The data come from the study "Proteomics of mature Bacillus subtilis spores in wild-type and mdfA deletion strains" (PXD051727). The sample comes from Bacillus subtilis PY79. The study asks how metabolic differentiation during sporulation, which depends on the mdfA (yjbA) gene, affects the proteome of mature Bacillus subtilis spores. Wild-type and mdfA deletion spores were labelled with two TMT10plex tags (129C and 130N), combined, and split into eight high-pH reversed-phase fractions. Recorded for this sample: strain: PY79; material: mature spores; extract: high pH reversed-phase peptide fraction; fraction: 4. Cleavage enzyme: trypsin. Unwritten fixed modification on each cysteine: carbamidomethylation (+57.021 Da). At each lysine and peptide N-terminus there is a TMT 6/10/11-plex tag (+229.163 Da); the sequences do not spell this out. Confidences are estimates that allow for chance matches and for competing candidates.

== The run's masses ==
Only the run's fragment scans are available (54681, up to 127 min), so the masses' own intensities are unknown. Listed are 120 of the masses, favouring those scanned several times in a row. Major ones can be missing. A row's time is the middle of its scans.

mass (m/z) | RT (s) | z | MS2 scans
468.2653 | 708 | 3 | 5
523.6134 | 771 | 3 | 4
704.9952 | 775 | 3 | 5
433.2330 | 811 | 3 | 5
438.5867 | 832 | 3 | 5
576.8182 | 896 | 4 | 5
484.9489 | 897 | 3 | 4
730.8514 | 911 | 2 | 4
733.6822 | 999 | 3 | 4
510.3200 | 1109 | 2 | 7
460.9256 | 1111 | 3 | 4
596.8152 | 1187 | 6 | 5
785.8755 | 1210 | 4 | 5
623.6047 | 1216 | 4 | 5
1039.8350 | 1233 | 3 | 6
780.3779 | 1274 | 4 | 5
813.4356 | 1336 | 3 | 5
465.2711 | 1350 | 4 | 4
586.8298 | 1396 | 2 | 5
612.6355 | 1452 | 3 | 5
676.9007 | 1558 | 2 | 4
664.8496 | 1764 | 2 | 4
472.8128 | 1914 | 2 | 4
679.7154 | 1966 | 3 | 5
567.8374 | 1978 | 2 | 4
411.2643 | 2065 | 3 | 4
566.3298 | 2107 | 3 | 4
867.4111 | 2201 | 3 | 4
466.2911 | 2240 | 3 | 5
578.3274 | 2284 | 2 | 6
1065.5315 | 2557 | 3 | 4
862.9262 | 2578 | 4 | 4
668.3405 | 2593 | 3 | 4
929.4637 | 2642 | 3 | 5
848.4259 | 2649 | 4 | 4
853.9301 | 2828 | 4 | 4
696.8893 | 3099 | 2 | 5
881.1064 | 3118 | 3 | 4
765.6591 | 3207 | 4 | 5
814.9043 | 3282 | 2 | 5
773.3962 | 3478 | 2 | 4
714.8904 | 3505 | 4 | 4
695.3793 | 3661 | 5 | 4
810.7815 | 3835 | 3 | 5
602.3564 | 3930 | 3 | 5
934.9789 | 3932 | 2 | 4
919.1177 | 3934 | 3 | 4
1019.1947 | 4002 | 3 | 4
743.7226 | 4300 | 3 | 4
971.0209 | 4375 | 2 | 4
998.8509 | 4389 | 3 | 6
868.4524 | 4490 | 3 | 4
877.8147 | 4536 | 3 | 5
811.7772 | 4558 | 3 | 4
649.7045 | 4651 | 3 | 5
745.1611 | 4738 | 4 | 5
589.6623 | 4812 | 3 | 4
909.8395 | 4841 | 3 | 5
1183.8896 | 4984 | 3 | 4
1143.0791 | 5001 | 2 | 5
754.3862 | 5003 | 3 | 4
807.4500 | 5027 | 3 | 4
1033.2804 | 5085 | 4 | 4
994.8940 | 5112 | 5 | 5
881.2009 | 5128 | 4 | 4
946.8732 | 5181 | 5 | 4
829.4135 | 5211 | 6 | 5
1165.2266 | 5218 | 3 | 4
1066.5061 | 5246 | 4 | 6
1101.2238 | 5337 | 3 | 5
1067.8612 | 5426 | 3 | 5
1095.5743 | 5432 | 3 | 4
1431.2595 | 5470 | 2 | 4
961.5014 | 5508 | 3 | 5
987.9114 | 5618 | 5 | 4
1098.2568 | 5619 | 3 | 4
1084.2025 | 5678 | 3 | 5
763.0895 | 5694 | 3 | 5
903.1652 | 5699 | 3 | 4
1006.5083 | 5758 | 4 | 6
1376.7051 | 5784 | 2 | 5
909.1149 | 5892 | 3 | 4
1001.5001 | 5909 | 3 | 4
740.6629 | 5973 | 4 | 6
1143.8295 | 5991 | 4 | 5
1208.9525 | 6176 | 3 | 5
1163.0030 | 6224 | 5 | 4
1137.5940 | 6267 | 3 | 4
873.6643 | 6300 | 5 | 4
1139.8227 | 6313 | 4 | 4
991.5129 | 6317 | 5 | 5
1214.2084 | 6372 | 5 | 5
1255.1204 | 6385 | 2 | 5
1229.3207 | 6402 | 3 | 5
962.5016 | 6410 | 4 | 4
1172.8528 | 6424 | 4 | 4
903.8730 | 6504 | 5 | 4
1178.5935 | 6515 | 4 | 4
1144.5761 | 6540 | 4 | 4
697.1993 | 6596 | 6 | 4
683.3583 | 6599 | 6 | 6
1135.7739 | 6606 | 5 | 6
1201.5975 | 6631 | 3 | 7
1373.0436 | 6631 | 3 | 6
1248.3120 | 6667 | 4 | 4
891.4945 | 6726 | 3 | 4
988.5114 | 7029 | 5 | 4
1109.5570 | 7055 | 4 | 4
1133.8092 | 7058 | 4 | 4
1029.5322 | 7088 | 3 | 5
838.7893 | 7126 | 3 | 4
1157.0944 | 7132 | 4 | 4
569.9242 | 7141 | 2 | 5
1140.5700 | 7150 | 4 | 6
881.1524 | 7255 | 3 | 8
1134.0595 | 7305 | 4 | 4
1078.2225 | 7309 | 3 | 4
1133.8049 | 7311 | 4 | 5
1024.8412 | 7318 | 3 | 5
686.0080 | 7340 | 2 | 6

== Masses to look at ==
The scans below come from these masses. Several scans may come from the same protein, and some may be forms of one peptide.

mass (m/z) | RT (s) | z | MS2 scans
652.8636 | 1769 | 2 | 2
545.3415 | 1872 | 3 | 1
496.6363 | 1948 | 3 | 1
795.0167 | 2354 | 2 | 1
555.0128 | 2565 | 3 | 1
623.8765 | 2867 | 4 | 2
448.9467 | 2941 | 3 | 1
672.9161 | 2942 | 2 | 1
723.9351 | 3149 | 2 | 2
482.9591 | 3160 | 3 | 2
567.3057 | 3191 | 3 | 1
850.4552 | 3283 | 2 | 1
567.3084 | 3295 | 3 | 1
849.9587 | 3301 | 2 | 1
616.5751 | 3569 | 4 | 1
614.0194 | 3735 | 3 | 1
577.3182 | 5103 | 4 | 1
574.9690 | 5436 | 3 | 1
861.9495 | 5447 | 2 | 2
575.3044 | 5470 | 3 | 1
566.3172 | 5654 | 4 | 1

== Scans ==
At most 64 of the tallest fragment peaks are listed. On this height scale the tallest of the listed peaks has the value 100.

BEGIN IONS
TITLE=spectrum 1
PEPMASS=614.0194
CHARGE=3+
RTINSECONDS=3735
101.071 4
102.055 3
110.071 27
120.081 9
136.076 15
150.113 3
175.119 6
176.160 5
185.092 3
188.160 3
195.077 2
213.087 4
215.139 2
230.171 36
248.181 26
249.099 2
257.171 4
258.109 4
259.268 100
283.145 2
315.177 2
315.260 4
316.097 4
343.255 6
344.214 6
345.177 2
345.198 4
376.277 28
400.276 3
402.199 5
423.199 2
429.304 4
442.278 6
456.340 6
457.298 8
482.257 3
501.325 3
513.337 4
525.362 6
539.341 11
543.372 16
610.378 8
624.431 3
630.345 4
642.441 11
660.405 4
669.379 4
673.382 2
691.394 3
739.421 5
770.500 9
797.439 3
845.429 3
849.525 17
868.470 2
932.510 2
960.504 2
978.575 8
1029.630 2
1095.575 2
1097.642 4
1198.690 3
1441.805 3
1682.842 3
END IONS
Candidate: LLSVQTTEEAYK (near certain)
From: PTS system mannose-specific EIIBCA component (manP, O31645)
Fragment assignments: 376.277: y1, 539.341: y2, 610.378: y3, 739.421: y4, 868.470: y5, 343.255: b1, 456.340: b2, 543.372: b3, 642.441: b4, 770.500: b5, 525.362: b3-H2O, 624.431: b4-H2O, 315.260: a1, 101.071: imm Q, 102.055: imm E, 136.076: imm Y, 230.171: cleaved tag

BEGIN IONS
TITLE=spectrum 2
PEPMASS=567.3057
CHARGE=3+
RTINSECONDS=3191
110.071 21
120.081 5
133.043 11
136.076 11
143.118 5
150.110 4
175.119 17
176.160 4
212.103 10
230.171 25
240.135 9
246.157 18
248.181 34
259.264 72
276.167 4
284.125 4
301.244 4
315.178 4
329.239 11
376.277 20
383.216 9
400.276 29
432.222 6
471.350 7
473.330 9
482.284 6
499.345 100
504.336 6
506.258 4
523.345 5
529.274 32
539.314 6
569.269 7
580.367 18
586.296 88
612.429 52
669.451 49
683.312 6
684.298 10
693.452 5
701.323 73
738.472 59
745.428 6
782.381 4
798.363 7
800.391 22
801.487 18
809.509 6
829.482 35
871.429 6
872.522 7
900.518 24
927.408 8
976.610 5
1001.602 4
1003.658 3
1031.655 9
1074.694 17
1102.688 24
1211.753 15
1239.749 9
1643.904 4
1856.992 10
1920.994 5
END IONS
Candidate: VAVLGCAVN(deam)GPGEAR (near certain)
From: 4-hydroxy-3-methylbut-2-en-1-yl diphosphate synthase (flavodoxin) (ispG, P54482)
Fragment assignments: 175.119: y1, 246.157: y2, 432.222: y4, 529.274: y5, 586.296: y6, 701.323: y7, 800.391: y8, 871.429: y9, 329.239: b1, 400.276: b2, 499.345: b3, 612.429: b4, 669.451: b5, 829.482: b6, 900.518: b7, 569.269: y6-NH3, 683.312: y7-H2O, 684.298: y7-NH3, 782.381: y8-H2O, 301.244: a1, 471.350: a3, 801.487: a6, 872.522: a7, 212.103: GPG internal, 284.125: PGE internal, 133.043: imm C(cam), 230.171: cleaved tag

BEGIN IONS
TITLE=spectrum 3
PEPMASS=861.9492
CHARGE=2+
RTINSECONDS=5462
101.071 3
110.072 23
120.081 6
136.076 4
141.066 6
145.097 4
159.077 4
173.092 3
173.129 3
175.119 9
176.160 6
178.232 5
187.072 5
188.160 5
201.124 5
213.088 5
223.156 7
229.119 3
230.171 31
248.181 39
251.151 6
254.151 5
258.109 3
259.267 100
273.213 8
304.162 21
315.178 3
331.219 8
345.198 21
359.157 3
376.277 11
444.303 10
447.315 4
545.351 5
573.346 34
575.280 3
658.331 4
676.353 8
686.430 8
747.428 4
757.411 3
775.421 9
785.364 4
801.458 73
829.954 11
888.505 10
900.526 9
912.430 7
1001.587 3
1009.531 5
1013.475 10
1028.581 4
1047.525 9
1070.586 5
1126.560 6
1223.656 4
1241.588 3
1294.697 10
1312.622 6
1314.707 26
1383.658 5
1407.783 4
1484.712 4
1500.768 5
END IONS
Candidate: DPFSVLIM(ox)GVDER (very likely)
From: Polyisoprenyl-teichoic acid--peptidoglycan teichoic acid transferase TagU (tagU, Q02115)
Fragment assignments: 175.119: y1, 304.162: y2, 575.280: y5, 345.198: b1, 676.353: b4, 775.421: b5, 888.505: b6, 1001.587: b7, 1070.586: y10-CH4SO, 1314.707: y12-CH4SO, 757.411: b5-H2O, 747.428: a5, 829.954: precursor-CH4SO²⁺, 120.081: imm F, 230.171: cleaved tag

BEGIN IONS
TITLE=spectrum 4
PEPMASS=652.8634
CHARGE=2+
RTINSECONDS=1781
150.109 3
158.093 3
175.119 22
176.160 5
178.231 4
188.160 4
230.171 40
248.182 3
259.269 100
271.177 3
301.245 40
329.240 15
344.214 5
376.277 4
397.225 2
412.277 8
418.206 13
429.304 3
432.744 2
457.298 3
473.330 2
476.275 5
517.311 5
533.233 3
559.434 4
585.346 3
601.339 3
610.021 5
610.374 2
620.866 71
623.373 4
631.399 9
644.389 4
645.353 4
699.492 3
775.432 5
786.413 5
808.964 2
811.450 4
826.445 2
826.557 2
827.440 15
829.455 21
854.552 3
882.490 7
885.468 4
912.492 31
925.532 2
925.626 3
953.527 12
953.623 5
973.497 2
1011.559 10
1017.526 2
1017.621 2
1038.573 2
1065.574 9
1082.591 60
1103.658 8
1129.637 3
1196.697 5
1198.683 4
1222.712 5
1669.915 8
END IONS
Candidate: VM(ox)PNTSAAIR (near certain)
From: Pyrroline-5-carboxylate reductase 2 (proI, P54552)
Fragment assignments: 175.119: y1, 517.311: y5, 829.455: y8, 329.240: b1, 476.275: b2, 1017.526: b8, 158.093: y1-NH3, 271.177: y2-NH3, 811.450: y8-H2O, 912.492: y9-CH4SO, 412.277: b2-CH4SO, 623.373: b4-CH4SO, 882.490: b7-CH4SO, 953.527: b8-CH4SO, 301.245: a1, 620.866: precursor-CH4SO²⁺, 230.171: cleaved tag

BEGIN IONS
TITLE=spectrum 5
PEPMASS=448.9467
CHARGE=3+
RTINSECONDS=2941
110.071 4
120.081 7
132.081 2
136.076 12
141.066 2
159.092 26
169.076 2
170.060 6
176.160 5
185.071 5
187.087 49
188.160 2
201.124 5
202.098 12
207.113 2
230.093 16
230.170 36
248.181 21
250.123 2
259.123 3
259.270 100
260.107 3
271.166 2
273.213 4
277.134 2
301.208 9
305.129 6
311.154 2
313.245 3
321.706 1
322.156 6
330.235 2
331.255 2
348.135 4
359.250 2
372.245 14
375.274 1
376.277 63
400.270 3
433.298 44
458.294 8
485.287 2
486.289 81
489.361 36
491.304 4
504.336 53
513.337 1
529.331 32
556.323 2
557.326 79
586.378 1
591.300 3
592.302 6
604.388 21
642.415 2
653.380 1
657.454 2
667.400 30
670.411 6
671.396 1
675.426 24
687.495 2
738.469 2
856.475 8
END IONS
Candidate: AANAIADIK (near certain)
From: 4-hydroxy-3-methylbut-2-en-1-yl diphosphate synthase (flavodoxin) (ispG, P54482)
Fragment assignments: 376.277: y1, 489.361: y2, 604.388: y3, 675.426: y4, 301.208: b1, 372.245: b2, 486.289: b3, 557.326: b4, 670.411: b5, 856.475: b7, 359.250: y1-NH3, 586.378: y3-H2O, 653.380: b5-NH3, 273.213: a1, 458.294: a3, 529.331: a4, 642.415: a5, 230.170: cleaved tag

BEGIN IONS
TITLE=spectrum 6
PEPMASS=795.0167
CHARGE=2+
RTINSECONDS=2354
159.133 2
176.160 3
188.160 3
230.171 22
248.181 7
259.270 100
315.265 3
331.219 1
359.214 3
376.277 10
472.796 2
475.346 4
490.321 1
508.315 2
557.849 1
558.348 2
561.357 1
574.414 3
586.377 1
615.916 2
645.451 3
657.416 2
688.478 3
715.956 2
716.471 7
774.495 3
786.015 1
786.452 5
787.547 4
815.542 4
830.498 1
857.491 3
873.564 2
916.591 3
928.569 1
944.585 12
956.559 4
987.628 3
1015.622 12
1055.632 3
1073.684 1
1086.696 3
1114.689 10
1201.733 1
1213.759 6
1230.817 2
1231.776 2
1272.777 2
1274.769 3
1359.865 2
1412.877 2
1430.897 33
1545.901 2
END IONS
Candidate: EKVEAVVK (near certain)
From: 4-hydroxy-3-methylbut-2-en-1-yl diphosphate synthase (flavodoxin) (ispG, P54482)
Fragment assignments: 376.277: y1, 475.346: y2, 574.414: y3, 645.451: y4, 774.495: y5, 873.564: y6, 1230.817: y7, 615.916: y7²⁺, 359.214: b1, 716.471: b2, 815.542: b3, 944.585: b4, 472.796: b4²⁺, 1015.622: b5, 508.315: b5²⁺, 1114.689: b6, 557.849: b6²⁺, 1213.759: b7, 331.219: a1, 688.478: a2, 787.547: a3, 916.591: a4, 987.628: a5, 1086.696: a6, 786.015: precursor-H2O²⁺, 586.377: KVE internal, 657.416: KVEA internal, 230.171: cleaved tag

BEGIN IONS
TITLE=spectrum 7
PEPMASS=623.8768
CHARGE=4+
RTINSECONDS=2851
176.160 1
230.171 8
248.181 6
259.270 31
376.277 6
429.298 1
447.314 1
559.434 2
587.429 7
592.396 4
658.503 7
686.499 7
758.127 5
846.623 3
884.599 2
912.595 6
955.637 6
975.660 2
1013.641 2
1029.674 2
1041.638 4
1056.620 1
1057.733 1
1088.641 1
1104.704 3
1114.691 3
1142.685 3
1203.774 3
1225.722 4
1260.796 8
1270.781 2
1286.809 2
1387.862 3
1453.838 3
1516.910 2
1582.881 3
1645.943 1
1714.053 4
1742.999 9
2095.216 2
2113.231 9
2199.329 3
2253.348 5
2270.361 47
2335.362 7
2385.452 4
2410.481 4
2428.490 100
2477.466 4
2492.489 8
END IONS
Candidate: KVPEETM(ox)VEELKK (very likely)
From: 4-hydroxy-3-methylbut-2-en-1-yl diphosphate synthase (flavodoxin) (ispG, P54482)
Fragment assignments: 376.277: y1, 846.623: y3, 975.660: y4, 1104.704: y5, 1203.774: y6, 587.429: b1, 686.499: b2, 912.595: b4, 1041.638: b5, 1142.685: b6, 1286.809: y7-CH4SO, 1387.862: y8-CH4SO, 1516.910: y9-CH4SO, 1645.943: y10-CH4SO, 1742.999: y11-CH4SO, 1225.722: b7-CH4SO, 1453.838: b9-CH4SO, 1582.881: b10-CH4SO, 559.434: a1, 658.503: a2, 884.599: a4, 1013.641: a5, 1114.691: a6, 2492.489: precursor, 230.171: cleaved tag

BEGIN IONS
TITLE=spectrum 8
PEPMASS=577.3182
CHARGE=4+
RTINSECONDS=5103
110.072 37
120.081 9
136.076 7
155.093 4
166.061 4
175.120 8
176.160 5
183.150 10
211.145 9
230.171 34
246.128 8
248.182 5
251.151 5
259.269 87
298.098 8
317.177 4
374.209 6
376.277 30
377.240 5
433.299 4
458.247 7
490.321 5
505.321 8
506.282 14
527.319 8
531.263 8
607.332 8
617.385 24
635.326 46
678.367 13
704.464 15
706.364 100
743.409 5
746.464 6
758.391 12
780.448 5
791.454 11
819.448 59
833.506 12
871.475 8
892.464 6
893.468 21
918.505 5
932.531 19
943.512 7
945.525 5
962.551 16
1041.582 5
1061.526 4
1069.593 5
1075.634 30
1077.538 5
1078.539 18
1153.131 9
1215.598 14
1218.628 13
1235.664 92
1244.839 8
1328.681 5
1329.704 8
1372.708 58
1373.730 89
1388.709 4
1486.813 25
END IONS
Candidate: FEEAIIHCIEETAKR at M+2 (near certain)
From: Pyrroline-5-carboxylate reductase 2 (proI, P54552)
Fragment assignments: 175.120: y1, 704.464: y4, 833.506: y5, 962.551: y6, 1075.634: y7, 1235.664: y8, 458.247: y9³⁺, 743.409: y10²⁺, 377.240: b1, 506.282: b2, 635.326: b3, 706.364: b4, 819.448: b5, 932.531: b6, 1069.593: b7, 945.525: y6-NH3, 1218.628: y8-NH3, 607.332: a3, 678.367: a4, 791.454: a5, 251.151: IH internal, 298.098: HC internal, 110.072: imm H, 120.081: imm F, 230.171: cleaved tag

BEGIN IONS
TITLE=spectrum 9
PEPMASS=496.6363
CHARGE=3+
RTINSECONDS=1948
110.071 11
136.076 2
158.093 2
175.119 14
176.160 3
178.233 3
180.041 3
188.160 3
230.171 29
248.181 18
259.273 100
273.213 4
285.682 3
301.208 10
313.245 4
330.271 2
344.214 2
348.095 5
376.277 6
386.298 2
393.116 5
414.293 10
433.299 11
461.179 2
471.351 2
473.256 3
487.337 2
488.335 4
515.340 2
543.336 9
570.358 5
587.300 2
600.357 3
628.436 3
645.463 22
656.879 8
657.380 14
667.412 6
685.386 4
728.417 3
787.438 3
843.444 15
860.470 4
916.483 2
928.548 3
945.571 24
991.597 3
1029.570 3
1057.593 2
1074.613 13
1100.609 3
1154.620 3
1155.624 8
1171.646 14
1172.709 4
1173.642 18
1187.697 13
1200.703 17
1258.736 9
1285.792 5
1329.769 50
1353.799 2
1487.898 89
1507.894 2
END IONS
Candidate: AIEGGADKIR (near certain)
From: 4-hydroxy-3-methylbut-2-en-1-yl diphosphate synthase (flavodoxin) (ispG, P54482)
Fragment assignments: 175.119: y1, 645.463: y3, 945.571: y7, 1074.613: y8, 1187.697: y9, 301.208: b1, 414.293: b2, 543.336: b3, 600.357: b4, 657.380: b5, 728.417: b6, 843.444: b7, 1200.703: b8, 158.093: y1-NH3, 628.436: y3-NH3, 928.548: y7-NH3, 1057.593: y8-NH3, 273.213: a1, 386.298: a2, 515.340: a3, 1172.709: a8, 1487.898: precursor, 230.171: cleaved tag

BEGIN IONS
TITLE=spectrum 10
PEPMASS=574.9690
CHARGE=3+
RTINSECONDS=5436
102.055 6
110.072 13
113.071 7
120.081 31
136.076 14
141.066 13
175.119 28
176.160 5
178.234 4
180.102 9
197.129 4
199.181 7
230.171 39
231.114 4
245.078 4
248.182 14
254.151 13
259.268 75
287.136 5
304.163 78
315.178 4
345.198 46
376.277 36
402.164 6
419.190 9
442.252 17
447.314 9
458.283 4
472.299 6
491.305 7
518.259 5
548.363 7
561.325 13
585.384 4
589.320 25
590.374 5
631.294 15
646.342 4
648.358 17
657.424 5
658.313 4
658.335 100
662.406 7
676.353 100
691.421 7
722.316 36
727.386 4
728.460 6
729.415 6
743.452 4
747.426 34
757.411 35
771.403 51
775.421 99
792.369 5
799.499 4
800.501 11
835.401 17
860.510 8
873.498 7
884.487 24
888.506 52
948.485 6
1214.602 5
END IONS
The same neutral mass as scan 3, at another charge and at about the same time. Recurring here: that scan's b1, b4, b5, b6, y1 and y2.
Candidate: DPFSVLIM(ox)GVDER (near certain)
From: Polyisoprenyl-teichoic acid--peptidoglycan teichoic acid transferase TagU (tagU, Q02115)
Fragment assignments: 175.119: y1, 304.163: y2, 419.190: y3, 518.259: y4, 722.316: y6, 835.401: y7, 948.485: y8, 345.198: b1, 442.252: b2, 589.320: b3, 676.353: b4, 775.421: b5, 888.506: b6, 287.136: y2-NH3, 402.164: y3-NH3, 658.313: y6-CH4SO, 771.403: y7-CH4SO, 884.487: y8-CH4SO, 757.411: b5-H2O, 561.325: a3, 648.358: a4, 747.426: a5, 860.510: a6, 245.078: DE internal, 102.055: imm E, 120.081: imm F, 230.171: cleaved tag

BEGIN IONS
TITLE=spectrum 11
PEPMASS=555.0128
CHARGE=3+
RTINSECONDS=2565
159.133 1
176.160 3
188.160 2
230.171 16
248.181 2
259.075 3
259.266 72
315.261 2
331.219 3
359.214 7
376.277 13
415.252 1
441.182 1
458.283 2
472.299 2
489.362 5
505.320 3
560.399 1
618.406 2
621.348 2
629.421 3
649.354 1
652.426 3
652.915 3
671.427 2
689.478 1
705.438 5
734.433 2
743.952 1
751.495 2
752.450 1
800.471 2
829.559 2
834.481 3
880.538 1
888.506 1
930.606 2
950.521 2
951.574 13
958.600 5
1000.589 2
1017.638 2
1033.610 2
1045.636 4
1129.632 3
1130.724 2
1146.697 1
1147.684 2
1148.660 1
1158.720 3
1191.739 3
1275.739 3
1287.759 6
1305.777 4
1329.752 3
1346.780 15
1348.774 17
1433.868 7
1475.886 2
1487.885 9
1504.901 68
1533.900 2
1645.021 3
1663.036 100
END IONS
Candidate: ELKESLEK (very likely)
From: Polyisoprenyl-teichoic acid--peptidoglycan teichoic acid transferase TagU (tagU, Q02115)
Fragment assignments: 376.277: y1, 505.320: y2, 618.406: y3, 705.438: y4, 834.481: y5, 1191.739: y6, 652.915: y7²⁺, 359.214: b1, 472.299: b2, 829.559: b3, 958.600: b4, 1045.636: b5, 1158.720: b6, 1287.759: b7, 331.219: a1, 930.606: a4, 1017.638: a5, 1130.724: a6, 1663.036: precursor, 230.171: cleaved tag

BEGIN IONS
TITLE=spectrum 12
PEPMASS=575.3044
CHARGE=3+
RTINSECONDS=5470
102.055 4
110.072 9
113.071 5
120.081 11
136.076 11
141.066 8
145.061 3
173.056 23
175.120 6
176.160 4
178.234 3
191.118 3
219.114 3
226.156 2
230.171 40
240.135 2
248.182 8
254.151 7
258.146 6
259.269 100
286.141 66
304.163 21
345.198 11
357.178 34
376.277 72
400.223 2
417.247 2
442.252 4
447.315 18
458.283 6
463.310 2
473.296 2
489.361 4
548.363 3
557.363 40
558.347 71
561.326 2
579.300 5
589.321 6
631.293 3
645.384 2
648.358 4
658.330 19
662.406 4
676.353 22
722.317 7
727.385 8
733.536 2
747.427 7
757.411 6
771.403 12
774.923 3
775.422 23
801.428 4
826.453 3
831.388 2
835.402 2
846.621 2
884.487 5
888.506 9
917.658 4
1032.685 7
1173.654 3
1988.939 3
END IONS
Candidate: DPFSVLIM(ox)GVDER at M+1 (near certain)
From: Polyisoprenyl-teichoic acid--peptidoglycan teichoic acid transferase TagU (tagU, Q02115)
Fragment assignments: 175.120: y1, 304.163: y2, 722.317: y6, 835.402: y7, 345.198: b1, 442.252: b2, 589.321: b3, 676.353: b4, 775.422: b5, 888.506: b6, 771.403: y7-CH4SO, 884.487: y8-CH4SO, 757.411: b5-H2O, 561.326: a3, 648.358: a4, 747.427: a5, 102.055: imm E, 120.081: imm F, 230.171: cleaved tag

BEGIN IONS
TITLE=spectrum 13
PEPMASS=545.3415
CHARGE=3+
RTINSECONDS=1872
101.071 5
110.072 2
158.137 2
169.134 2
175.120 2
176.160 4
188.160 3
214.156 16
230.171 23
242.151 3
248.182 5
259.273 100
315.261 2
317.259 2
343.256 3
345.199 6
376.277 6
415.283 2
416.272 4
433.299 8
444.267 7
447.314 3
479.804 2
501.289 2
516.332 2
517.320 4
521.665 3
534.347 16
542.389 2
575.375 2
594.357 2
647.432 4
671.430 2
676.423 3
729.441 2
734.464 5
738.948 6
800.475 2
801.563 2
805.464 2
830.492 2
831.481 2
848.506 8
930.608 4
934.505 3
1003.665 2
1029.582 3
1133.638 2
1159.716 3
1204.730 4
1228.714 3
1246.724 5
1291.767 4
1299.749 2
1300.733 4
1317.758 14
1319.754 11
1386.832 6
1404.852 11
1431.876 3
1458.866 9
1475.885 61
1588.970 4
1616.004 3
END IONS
Candidate: LKEETQKA (very likely)
From: 4-hydroxy-3-methylbut-2-en-1-yl diphosphate synthase (flavodoxin) (ispG, P54482)
Fragment assignments: 447.314: y2, 575.375: y3, 676.423: y4, 805.464: y5, 934.505: y6, 1291.767: y7, 343.256: b1, 415.283: b3²⁺, 479.804: b4²⁺, 594.357: b6²⁺, 315.261: a1, 801.563: a3, 101.071: imm Q, 230.171: cleaved tag

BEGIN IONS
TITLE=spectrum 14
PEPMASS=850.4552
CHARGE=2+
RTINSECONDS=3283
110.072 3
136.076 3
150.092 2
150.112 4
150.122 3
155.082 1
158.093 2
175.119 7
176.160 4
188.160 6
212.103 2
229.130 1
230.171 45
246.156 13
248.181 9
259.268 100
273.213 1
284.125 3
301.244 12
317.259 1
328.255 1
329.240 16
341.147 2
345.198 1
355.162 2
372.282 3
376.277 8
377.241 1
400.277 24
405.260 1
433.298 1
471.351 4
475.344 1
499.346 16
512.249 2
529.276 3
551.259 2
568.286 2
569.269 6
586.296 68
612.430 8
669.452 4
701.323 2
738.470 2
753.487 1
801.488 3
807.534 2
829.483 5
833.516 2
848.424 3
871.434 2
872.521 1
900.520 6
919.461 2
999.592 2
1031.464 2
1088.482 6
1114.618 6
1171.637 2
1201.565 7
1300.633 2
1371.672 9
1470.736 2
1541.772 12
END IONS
Same neutral mass as scan 2, in a different charge state, but 2 min later. Shared peaks include scan 2's b6, b7, y1, y2, y5, y6, y7 and y9.
Candidate: VAVLGCAVN(deam)GPGEAR (near certain)
From: 4-hydroxy-3-methylbut-2-en-1-yl diphosphate synthase (flavodoxin) (ispG, P54482)
Fragment assignments: 175.119: y1, 246.156: y2, 529.276: y5, 586.296: y6, 701.323: y7, 871.434: y9, 1031.464: y10, 1088.482: y11, 1201.565: y12, 1300.633: y13, 1371.672: y14, 329.240: b1, 400.277: b2, 499.346: b3, 612.430: b4, 669.452: b5, 829.483: b6, 900.520: b7, 999.592: b8, 1114.618: b9, 1171.637: b10, 158.093: y1-NH3, 229.130: y2-NH3, 512.249: y5-NH3, 568.286: y6-H2O, 569.269: y6-NH3, 301.244: a1, 372.282: a2, 471.351: a3, 801.488: a6, 872.521: a7, 155.082: GP internal, 212.103: GPG internal, 284.125: PGE internal, 341.147: GPGE internal, 355.162: PGEA internal, 230.171: cleaved tag

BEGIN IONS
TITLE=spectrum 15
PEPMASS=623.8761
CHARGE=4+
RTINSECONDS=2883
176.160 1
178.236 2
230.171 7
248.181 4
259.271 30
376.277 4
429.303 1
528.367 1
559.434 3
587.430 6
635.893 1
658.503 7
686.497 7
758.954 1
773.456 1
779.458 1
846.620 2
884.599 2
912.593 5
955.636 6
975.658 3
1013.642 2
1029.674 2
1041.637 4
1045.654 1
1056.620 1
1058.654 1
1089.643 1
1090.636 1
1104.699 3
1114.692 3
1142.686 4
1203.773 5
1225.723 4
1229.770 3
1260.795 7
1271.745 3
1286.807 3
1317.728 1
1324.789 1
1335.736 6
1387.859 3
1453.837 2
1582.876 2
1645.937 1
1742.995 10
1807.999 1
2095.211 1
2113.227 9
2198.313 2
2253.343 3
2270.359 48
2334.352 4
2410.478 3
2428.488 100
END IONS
Same precursor as scan 7. Recurring here: that scan's b4, b5, b6, y1, y3, y4, y5 and y6.
Candidate: KVPEETM(ox)VEELKK (near certain)
From: 4-hydroxy-3-methylbut-2-en-1-yl diphosphate synthase (flavodoxin) (ispG, P54482)
Fragment assignments: 376.277: y1, 846.620: y3, 975.658: y4, 1104.699: y5, 1203.773: y6, 587.430: b1, 686.497: b2, 912.593: b4, 1041.637: b5, 1142.686: b6, 1286.807: y7-CH4SO, 1387.859: y8-CH4SO, 1645.937: y10-CH4SO, 1742.995: y11-CH4SO, 1225.723: b7-CH4SO, 1324.789: b8-CH4SO, 1453.837: b9-CH4SO, 1582.876: b10-CH4SO, 559.434: a1, 658.503: a2, 884.599: a4, 1013.642: a5, 1114.692: a6, 230.171: cleaved tag

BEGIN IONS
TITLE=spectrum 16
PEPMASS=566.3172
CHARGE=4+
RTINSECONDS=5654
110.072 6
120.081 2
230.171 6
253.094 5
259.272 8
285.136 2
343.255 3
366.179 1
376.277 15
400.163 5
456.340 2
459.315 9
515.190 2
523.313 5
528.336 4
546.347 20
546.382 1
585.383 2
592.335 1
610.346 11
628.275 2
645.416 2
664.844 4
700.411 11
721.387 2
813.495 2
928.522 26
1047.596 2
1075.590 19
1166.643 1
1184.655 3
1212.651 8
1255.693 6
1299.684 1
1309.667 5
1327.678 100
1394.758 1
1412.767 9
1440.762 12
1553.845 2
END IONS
Candidate: ILEDLDFHDIIVSM(ox)K (near certain)
From: 4-hydroxy-3-methylbut-2-en-1-yl diphosphate synthase (flavodoxin) (ispG, P54482)
Fragment assignments: 376.277: y1, 523.313: y2, 610.346: y3, 343.255: b1, 456.340: b2, 585.383: b3, 700.411: b4, 813.495: b5, 928.522: b6, 1075.590: b7, 1212.651: b8, 1327.678: b9, 1440.762: b10, 1553.845: b11, 459.315: y2-CH4SO, 546.347: y3-CH4SO, 592.335: y3-H2O, 645.416: y4-CH4SO, 1309.667: b9-H2O, 1047.596: a7, 1184.655: a8, 1299.684: a9, 1412.767: a10, 253.094: HD internal, 285.136: FH internal, 366.179: HDI internal, 400.163: DFH internal, 515.190: DFHD internal, 110.072: imm H, 120.081: imm F, 230.171: cleaved tag

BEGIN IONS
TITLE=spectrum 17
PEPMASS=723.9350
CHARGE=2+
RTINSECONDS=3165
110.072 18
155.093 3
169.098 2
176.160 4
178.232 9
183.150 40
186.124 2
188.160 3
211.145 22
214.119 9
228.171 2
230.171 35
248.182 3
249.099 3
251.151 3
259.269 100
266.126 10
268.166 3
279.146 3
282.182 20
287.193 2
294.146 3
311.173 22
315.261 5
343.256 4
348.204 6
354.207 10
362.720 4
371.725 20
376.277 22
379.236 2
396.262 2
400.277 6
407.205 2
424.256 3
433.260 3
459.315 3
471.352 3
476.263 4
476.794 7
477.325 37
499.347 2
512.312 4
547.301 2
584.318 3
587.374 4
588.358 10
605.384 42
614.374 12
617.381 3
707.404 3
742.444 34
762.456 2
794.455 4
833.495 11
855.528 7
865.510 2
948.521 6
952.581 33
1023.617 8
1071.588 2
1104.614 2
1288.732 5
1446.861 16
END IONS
Candidate: IGVN(deam)AGSLEK (very likely)
From: 4-hydroxy-3-methylbut-2-en-1-yl diphosphate synthase (flavodoxin) (ispG, P54482)
Fragment assignments: 376.277: y1, 762.456: y5, 833.495: y6, 948.521: y7, 1104.614: y9, 343.256: b1, 400.277: b2, 499.347: b3, 614.374: b4, 1071.588: b9, 315.261: a1, 471.352: a3, 1446.861: precursor, 230.171: cleaved tag

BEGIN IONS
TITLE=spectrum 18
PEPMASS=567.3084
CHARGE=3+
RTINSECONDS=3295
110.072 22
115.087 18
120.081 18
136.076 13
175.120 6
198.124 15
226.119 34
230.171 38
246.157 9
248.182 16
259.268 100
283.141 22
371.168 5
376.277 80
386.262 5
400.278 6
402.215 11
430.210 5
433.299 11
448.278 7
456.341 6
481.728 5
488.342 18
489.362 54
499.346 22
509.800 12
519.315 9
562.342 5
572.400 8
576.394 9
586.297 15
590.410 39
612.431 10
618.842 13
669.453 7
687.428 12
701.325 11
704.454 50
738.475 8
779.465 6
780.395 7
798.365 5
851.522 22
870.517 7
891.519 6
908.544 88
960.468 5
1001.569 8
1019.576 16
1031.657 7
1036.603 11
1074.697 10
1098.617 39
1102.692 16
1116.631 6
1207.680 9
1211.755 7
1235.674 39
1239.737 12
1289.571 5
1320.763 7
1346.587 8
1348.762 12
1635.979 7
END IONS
The same neutral mass as scan 14, at another charge and at about the same time. Recurring here: that scan's b2, b3, b4, b5, y1, y2, y6 and y7.
Candidate: VAVLGCAVN(deam)GPGEAR (likely)
From: 4-hydroxy-3-methylbut-2-en-1-yl diphosphate synthase (flavodoxin) (ispG, P54482), if the peptide is right
Fragment assignments: 175.120: y1, 246.157: y2, 586.297: y6, 701.325: y7, 400.278: b2, 499.346: b3, 612.431: b4, 669.453: b5, 230.171: cleaved tag

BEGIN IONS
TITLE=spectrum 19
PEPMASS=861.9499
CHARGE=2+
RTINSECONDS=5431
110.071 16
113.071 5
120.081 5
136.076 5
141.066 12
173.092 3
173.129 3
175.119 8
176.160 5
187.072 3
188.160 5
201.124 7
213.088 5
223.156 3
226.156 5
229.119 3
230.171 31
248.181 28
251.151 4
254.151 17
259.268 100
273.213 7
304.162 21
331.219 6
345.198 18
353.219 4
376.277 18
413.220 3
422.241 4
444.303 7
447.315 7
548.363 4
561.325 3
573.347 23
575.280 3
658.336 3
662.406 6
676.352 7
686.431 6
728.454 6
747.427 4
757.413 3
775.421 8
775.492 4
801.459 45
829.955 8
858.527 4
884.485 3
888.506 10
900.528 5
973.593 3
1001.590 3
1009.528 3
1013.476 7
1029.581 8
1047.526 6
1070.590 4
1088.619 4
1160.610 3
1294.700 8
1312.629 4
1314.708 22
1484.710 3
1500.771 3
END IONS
Same neutral mass as scan 10, in a different charge state and at about the same time. Recurring here: that scan's b1, b4, b5, b6, y1 and y2.
Candidate: DPFSVLIM(ox)GVDER (near certain)
From: Polyisoprenyl-teichoic acid--peptidoglycan teichoic acid transferase TagU (tagU, Q02115)
Fragment assignments: 175.119: y1, 304.162: y2, 575.280: y5, 345.198: b1, 676.352: b4, 775.421: b5, 888.506: b6, 1001.590: b7, 884.485: y8-CH4SO, 1070.590: y10-CH4SO, 1314.708: y12-CH4SO, 658.336: b4-H2O, 757.413: b5-H2O, 561.325: a3, 747.427: a5, 973.593: a7, 829.955: precursor-CH4SO²⁺, 120.081: imm F, 230.171: cleaved tag

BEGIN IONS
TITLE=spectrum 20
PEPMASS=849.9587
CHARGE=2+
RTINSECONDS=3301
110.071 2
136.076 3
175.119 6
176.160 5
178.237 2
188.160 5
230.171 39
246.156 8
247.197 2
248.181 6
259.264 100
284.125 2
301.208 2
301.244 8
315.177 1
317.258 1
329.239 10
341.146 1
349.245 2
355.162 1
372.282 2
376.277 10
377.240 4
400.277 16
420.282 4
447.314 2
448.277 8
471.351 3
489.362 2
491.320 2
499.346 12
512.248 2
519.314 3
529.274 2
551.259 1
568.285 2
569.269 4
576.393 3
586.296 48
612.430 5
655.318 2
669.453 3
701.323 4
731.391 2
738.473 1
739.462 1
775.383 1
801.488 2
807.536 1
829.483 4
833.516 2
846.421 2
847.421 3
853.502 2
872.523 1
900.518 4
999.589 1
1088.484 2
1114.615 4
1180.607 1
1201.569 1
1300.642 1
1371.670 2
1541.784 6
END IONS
Against scan 2, this peptide measures about 0.99 Da lighter. The peaks in common include scan 2's b4, b5, b6, b7, y1, y2, y5 and y6.
Candidate: VAVLGCAVNGPGEAR (near certain)
From: 4-hydroxy-3-methylbut-2-en-1-yl diphosphate synthase (flavodoxin) (ispG, P54482)
Fragment assignments: 175.119: y1, 246.156: y2, 529.274: y5, 586.296: y6, 329.239: b1, 400.277: b2, 499.346: b3, 612.430: b4, 669.453: b5, 829.483: b6, 900.518: b7, 999.589: b8, 512.248: y5-NH3, 568.285: y6-H2O, 569.269: y6-NH3, 301.244: a1, 372.282: a2, 471.351: a3, 801.488: a6, 872.523: a7, 284.125: PGE internal, 341.146: GPGE internal, 355.162: PGEA internal, 230.171: cleaved tag

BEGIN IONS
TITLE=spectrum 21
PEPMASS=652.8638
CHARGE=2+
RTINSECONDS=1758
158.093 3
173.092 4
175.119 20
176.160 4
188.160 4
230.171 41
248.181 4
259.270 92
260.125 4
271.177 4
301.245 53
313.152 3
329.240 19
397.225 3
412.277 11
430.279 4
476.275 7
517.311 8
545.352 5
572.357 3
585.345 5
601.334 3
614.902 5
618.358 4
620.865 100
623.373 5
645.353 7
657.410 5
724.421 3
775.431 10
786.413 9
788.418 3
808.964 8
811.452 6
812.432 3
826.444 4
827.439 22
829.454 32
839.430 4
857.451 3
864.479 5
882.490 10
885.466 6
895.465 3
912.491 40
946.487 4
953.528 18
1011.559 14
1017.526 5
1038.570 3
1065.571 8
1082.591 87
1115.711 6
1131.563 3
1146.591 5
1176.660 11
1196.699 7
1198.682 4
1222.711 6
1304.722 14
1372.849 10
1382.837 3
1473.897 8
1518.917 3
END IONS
Same precursor as scan 4 and at about the same time. The peaks in common include that scan's b1, b2, b8, y1, y5 and y8.
Candidate: VM(ox)PNTSAAIR (near certain)
From: Pyrroline-5-carboxylate reductase 2 (proI, P54552)
Fragment assignments: 175.119: y1, 430.279: y4, 517.311: y5, 618.358: y6, 829.454: y8, 329.240: b1, 476.275: b2, 788.418: b5, 946.487: b7, 1017.526: b8, 158.093: y1-NH3, 271.177: y2-NH3, 601.334: y6-NH3, 811.452: y8-H2O, 812.432: y8-NH3, 912.491: y9-CH4SO, 412.277: b2-CH4SO, 623.373: b4-CH4SO, 724.421: b5-CH4SO, 882.490: b7-CH4SO, 953.528: b8-CH4SO, 301.245: a1, 620.865: precursor-CH4SO²⁺, 1304.722: precursor, 260.125: TSA internal, 313.152: PNT internal, 230.171: cleaved tag

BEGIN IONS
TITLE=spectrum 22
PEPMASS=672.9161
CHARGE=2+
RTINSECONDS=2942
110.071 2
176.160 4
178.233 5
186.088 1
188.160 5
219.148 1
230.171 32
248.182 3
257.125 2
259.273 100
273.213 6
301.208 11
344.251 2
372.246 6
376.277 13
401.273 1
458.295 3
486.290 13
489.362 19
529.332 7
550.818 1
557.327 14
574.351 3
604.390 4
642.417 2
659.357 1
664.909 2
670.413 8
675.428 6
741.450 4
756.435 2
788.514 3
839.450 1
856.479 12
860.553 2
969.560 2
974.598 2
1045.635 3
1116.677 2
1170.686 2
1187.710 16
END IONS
The same neutral mass as scan 5, at another charge and at about the same time. The peaks in common include scan 5's b3, b4, b5, b7, y1, y2, y3 and y4.
Candidate: AANAIADIK (near certain)
From: 4-hydroxy-3-methylbut-2-en-1-yl diphosphate synthase (flavodoxin) (ispG, P54482)
Fragment assignments: 376.277: y1, 489.362: y2, 604.390: y3, 675.428: y4, 788.514: y5, 301.208: b1, 372.246: b2, 486.290: b3, 557.327: b4, 670.413: b5, 741.450: b6, 856.479: b7, 969.560: b8, 839.450: b7-NH3, 273.213: a1, 344.251: a2, 458.295: a3, 529.332: a4, 642.417: a5, 257.125: ANA internal, 230.171: cleaved tag

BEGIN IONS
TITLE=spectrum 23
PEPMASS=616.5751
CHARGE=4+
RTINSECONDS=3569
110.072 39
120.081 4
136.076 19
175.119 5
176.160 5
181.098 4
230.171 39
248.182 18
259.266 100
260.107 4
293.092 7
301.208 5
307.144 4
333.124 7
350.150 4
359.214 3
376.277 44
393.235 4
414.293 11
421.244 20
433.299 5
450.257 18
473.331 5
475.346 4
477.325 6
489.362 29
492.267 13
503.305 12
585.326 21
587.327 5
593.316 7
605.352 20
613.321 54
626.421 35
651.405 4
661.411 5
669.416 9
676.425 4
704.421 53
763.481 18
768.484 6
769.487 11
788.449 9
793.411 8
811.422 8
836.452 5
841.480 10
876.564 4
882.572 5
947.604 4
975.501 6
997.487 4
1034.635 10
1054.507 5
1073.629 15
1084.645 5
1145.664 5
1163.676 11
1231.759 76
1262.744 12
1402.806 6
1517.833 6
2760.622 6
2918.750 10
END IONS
Candidate: YGYPTADGM(ox)VESALHHIK (near certain)
From: 4-hydroxy-3-methylbut-2-en-1-yl diphosphate synthase (flavodoxin) (ispG, P54482)
Fragment assignments: 376.277: y1, 489.362: y2, 626.421: y3, 763.481: y4, 876.564: y5, 947.604: y6, 1034.635: y7, 1163.676: y8, 1262.744: y9, 393.235: b1, 450.257: b2, 613.321: b3, 811.422: b5, 997.487: b7, 1054.507: b8, 1145.664: y8-H2O, 1402.806: y11-CH4SO, 1517.833: y12-CH4SO, 793.411: b5-H2O, 585.326: a3, 110.072: imm H, 136.076: imm Y, 230.171: cleaved tag

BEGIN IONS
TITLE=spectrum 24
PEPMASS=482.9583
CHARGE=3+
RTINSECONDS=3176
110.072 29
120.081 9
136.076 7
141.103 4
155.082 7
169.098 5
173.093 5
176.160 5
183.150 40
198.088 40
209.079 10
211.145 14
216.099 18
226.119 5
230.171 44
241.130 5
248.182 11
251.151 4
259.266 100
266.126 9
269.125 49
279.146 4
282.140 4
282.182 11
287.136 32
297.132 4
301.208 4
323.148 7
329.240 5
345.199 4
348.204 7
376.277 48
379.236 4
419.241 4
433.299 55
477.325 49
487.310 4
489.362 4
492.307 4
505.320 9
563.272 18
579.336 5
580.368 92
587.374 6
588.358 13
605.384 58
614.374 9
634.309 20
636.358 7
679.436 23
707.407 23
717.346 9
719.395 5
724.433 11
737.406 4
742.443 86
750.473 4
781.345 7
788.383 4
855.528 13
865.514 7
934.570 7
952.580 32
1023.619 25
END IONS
Candidate: unassigned

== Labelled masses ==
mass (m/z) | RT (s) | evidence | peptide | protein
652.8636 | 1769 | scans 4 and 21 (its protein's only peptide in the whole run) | VM(ox)PNTSAAIR | proI (rests on one peptide)
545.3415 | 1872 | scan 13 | LKEETQKA | ispG
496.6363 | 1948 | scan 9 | AIEGGADKIR | ispG
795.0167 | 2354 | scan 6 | EKVEAVVK | ispG
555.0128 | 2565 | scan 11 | ELKESLEK | tagU
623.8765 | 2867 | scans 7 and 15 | KVPEETM(ox)VEELKK | ispG
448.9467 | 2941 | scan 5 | AANAIADIK | ispG
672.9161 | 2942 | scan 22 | AANAIADIK | ispG
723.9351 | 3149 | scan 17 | IGVN(deam)AGSLEK | ispG
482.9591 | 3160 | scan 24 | unknown | -
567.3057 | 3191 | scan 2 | VAVLGCAVN(deam)GPGEAR | ispG
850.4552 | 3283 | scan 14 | VAVLGCAVN(deam)GPGEAR | ispG
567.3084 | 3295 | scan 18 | VAVLGCAVN(deam)GPGEAR (uncertain) | ispG, if the peptide is right
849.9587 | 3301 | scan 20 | VAVLGCAVNGPGEAR | ispG
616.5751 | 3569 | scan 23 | YGYPTADGM(ox)VESALHHIK | ispG
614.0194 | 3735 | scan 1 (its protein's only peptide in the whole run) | LLSVQTTEEAYK | manP (rests on one peptide)
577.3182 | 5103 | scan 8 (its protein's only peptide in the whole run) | FEEAIIHCIEETAKR at M+2 | proI (rests on one peptide)
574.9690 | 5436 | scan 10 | DPFSVLIM(ox)GVDER | tagU
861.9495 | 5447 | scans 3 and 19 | DPFSVLIM(ox)GVDER | tagU
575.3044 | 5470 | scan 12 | DPFSVLIM(ox)GVDER at M+1 | tagU
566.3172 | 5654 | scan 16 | ILEDLDFHDIIVSM(ox)K | ispG

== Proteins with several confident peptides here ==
- Scans 2, 5, 6, 7, 9, 13, 14, 15, 16, 17, 20, 22 and 23: 9 peptides of 4-hydroxy-3-methylbut-2-en-1-yl diphosphate synthase (flavodoxin) (ispG, P54482). These scans cover residues 68-76, 97-106, 116-123, 134-143, 149-181, 300-314, 338-350 and 370-377 of its 377 residues. Scan 18 may belong here too.
- Scans 3, 10, 11, 12 and 19: 2 peptides of Polyisoprenyl-teichoic acid--peptidoglycan teichoic acid transferase TagU (tagU, Q02115). These scans cover residues 65-77 and 299-306 of its 306 residues.
- Scans 4, 8 and 21: 2 peptides of Pyrroline-5-carboxylate reductase 2 (proI, P54552). These scans cover residues 117-126 and 247-261 of its 278 residues.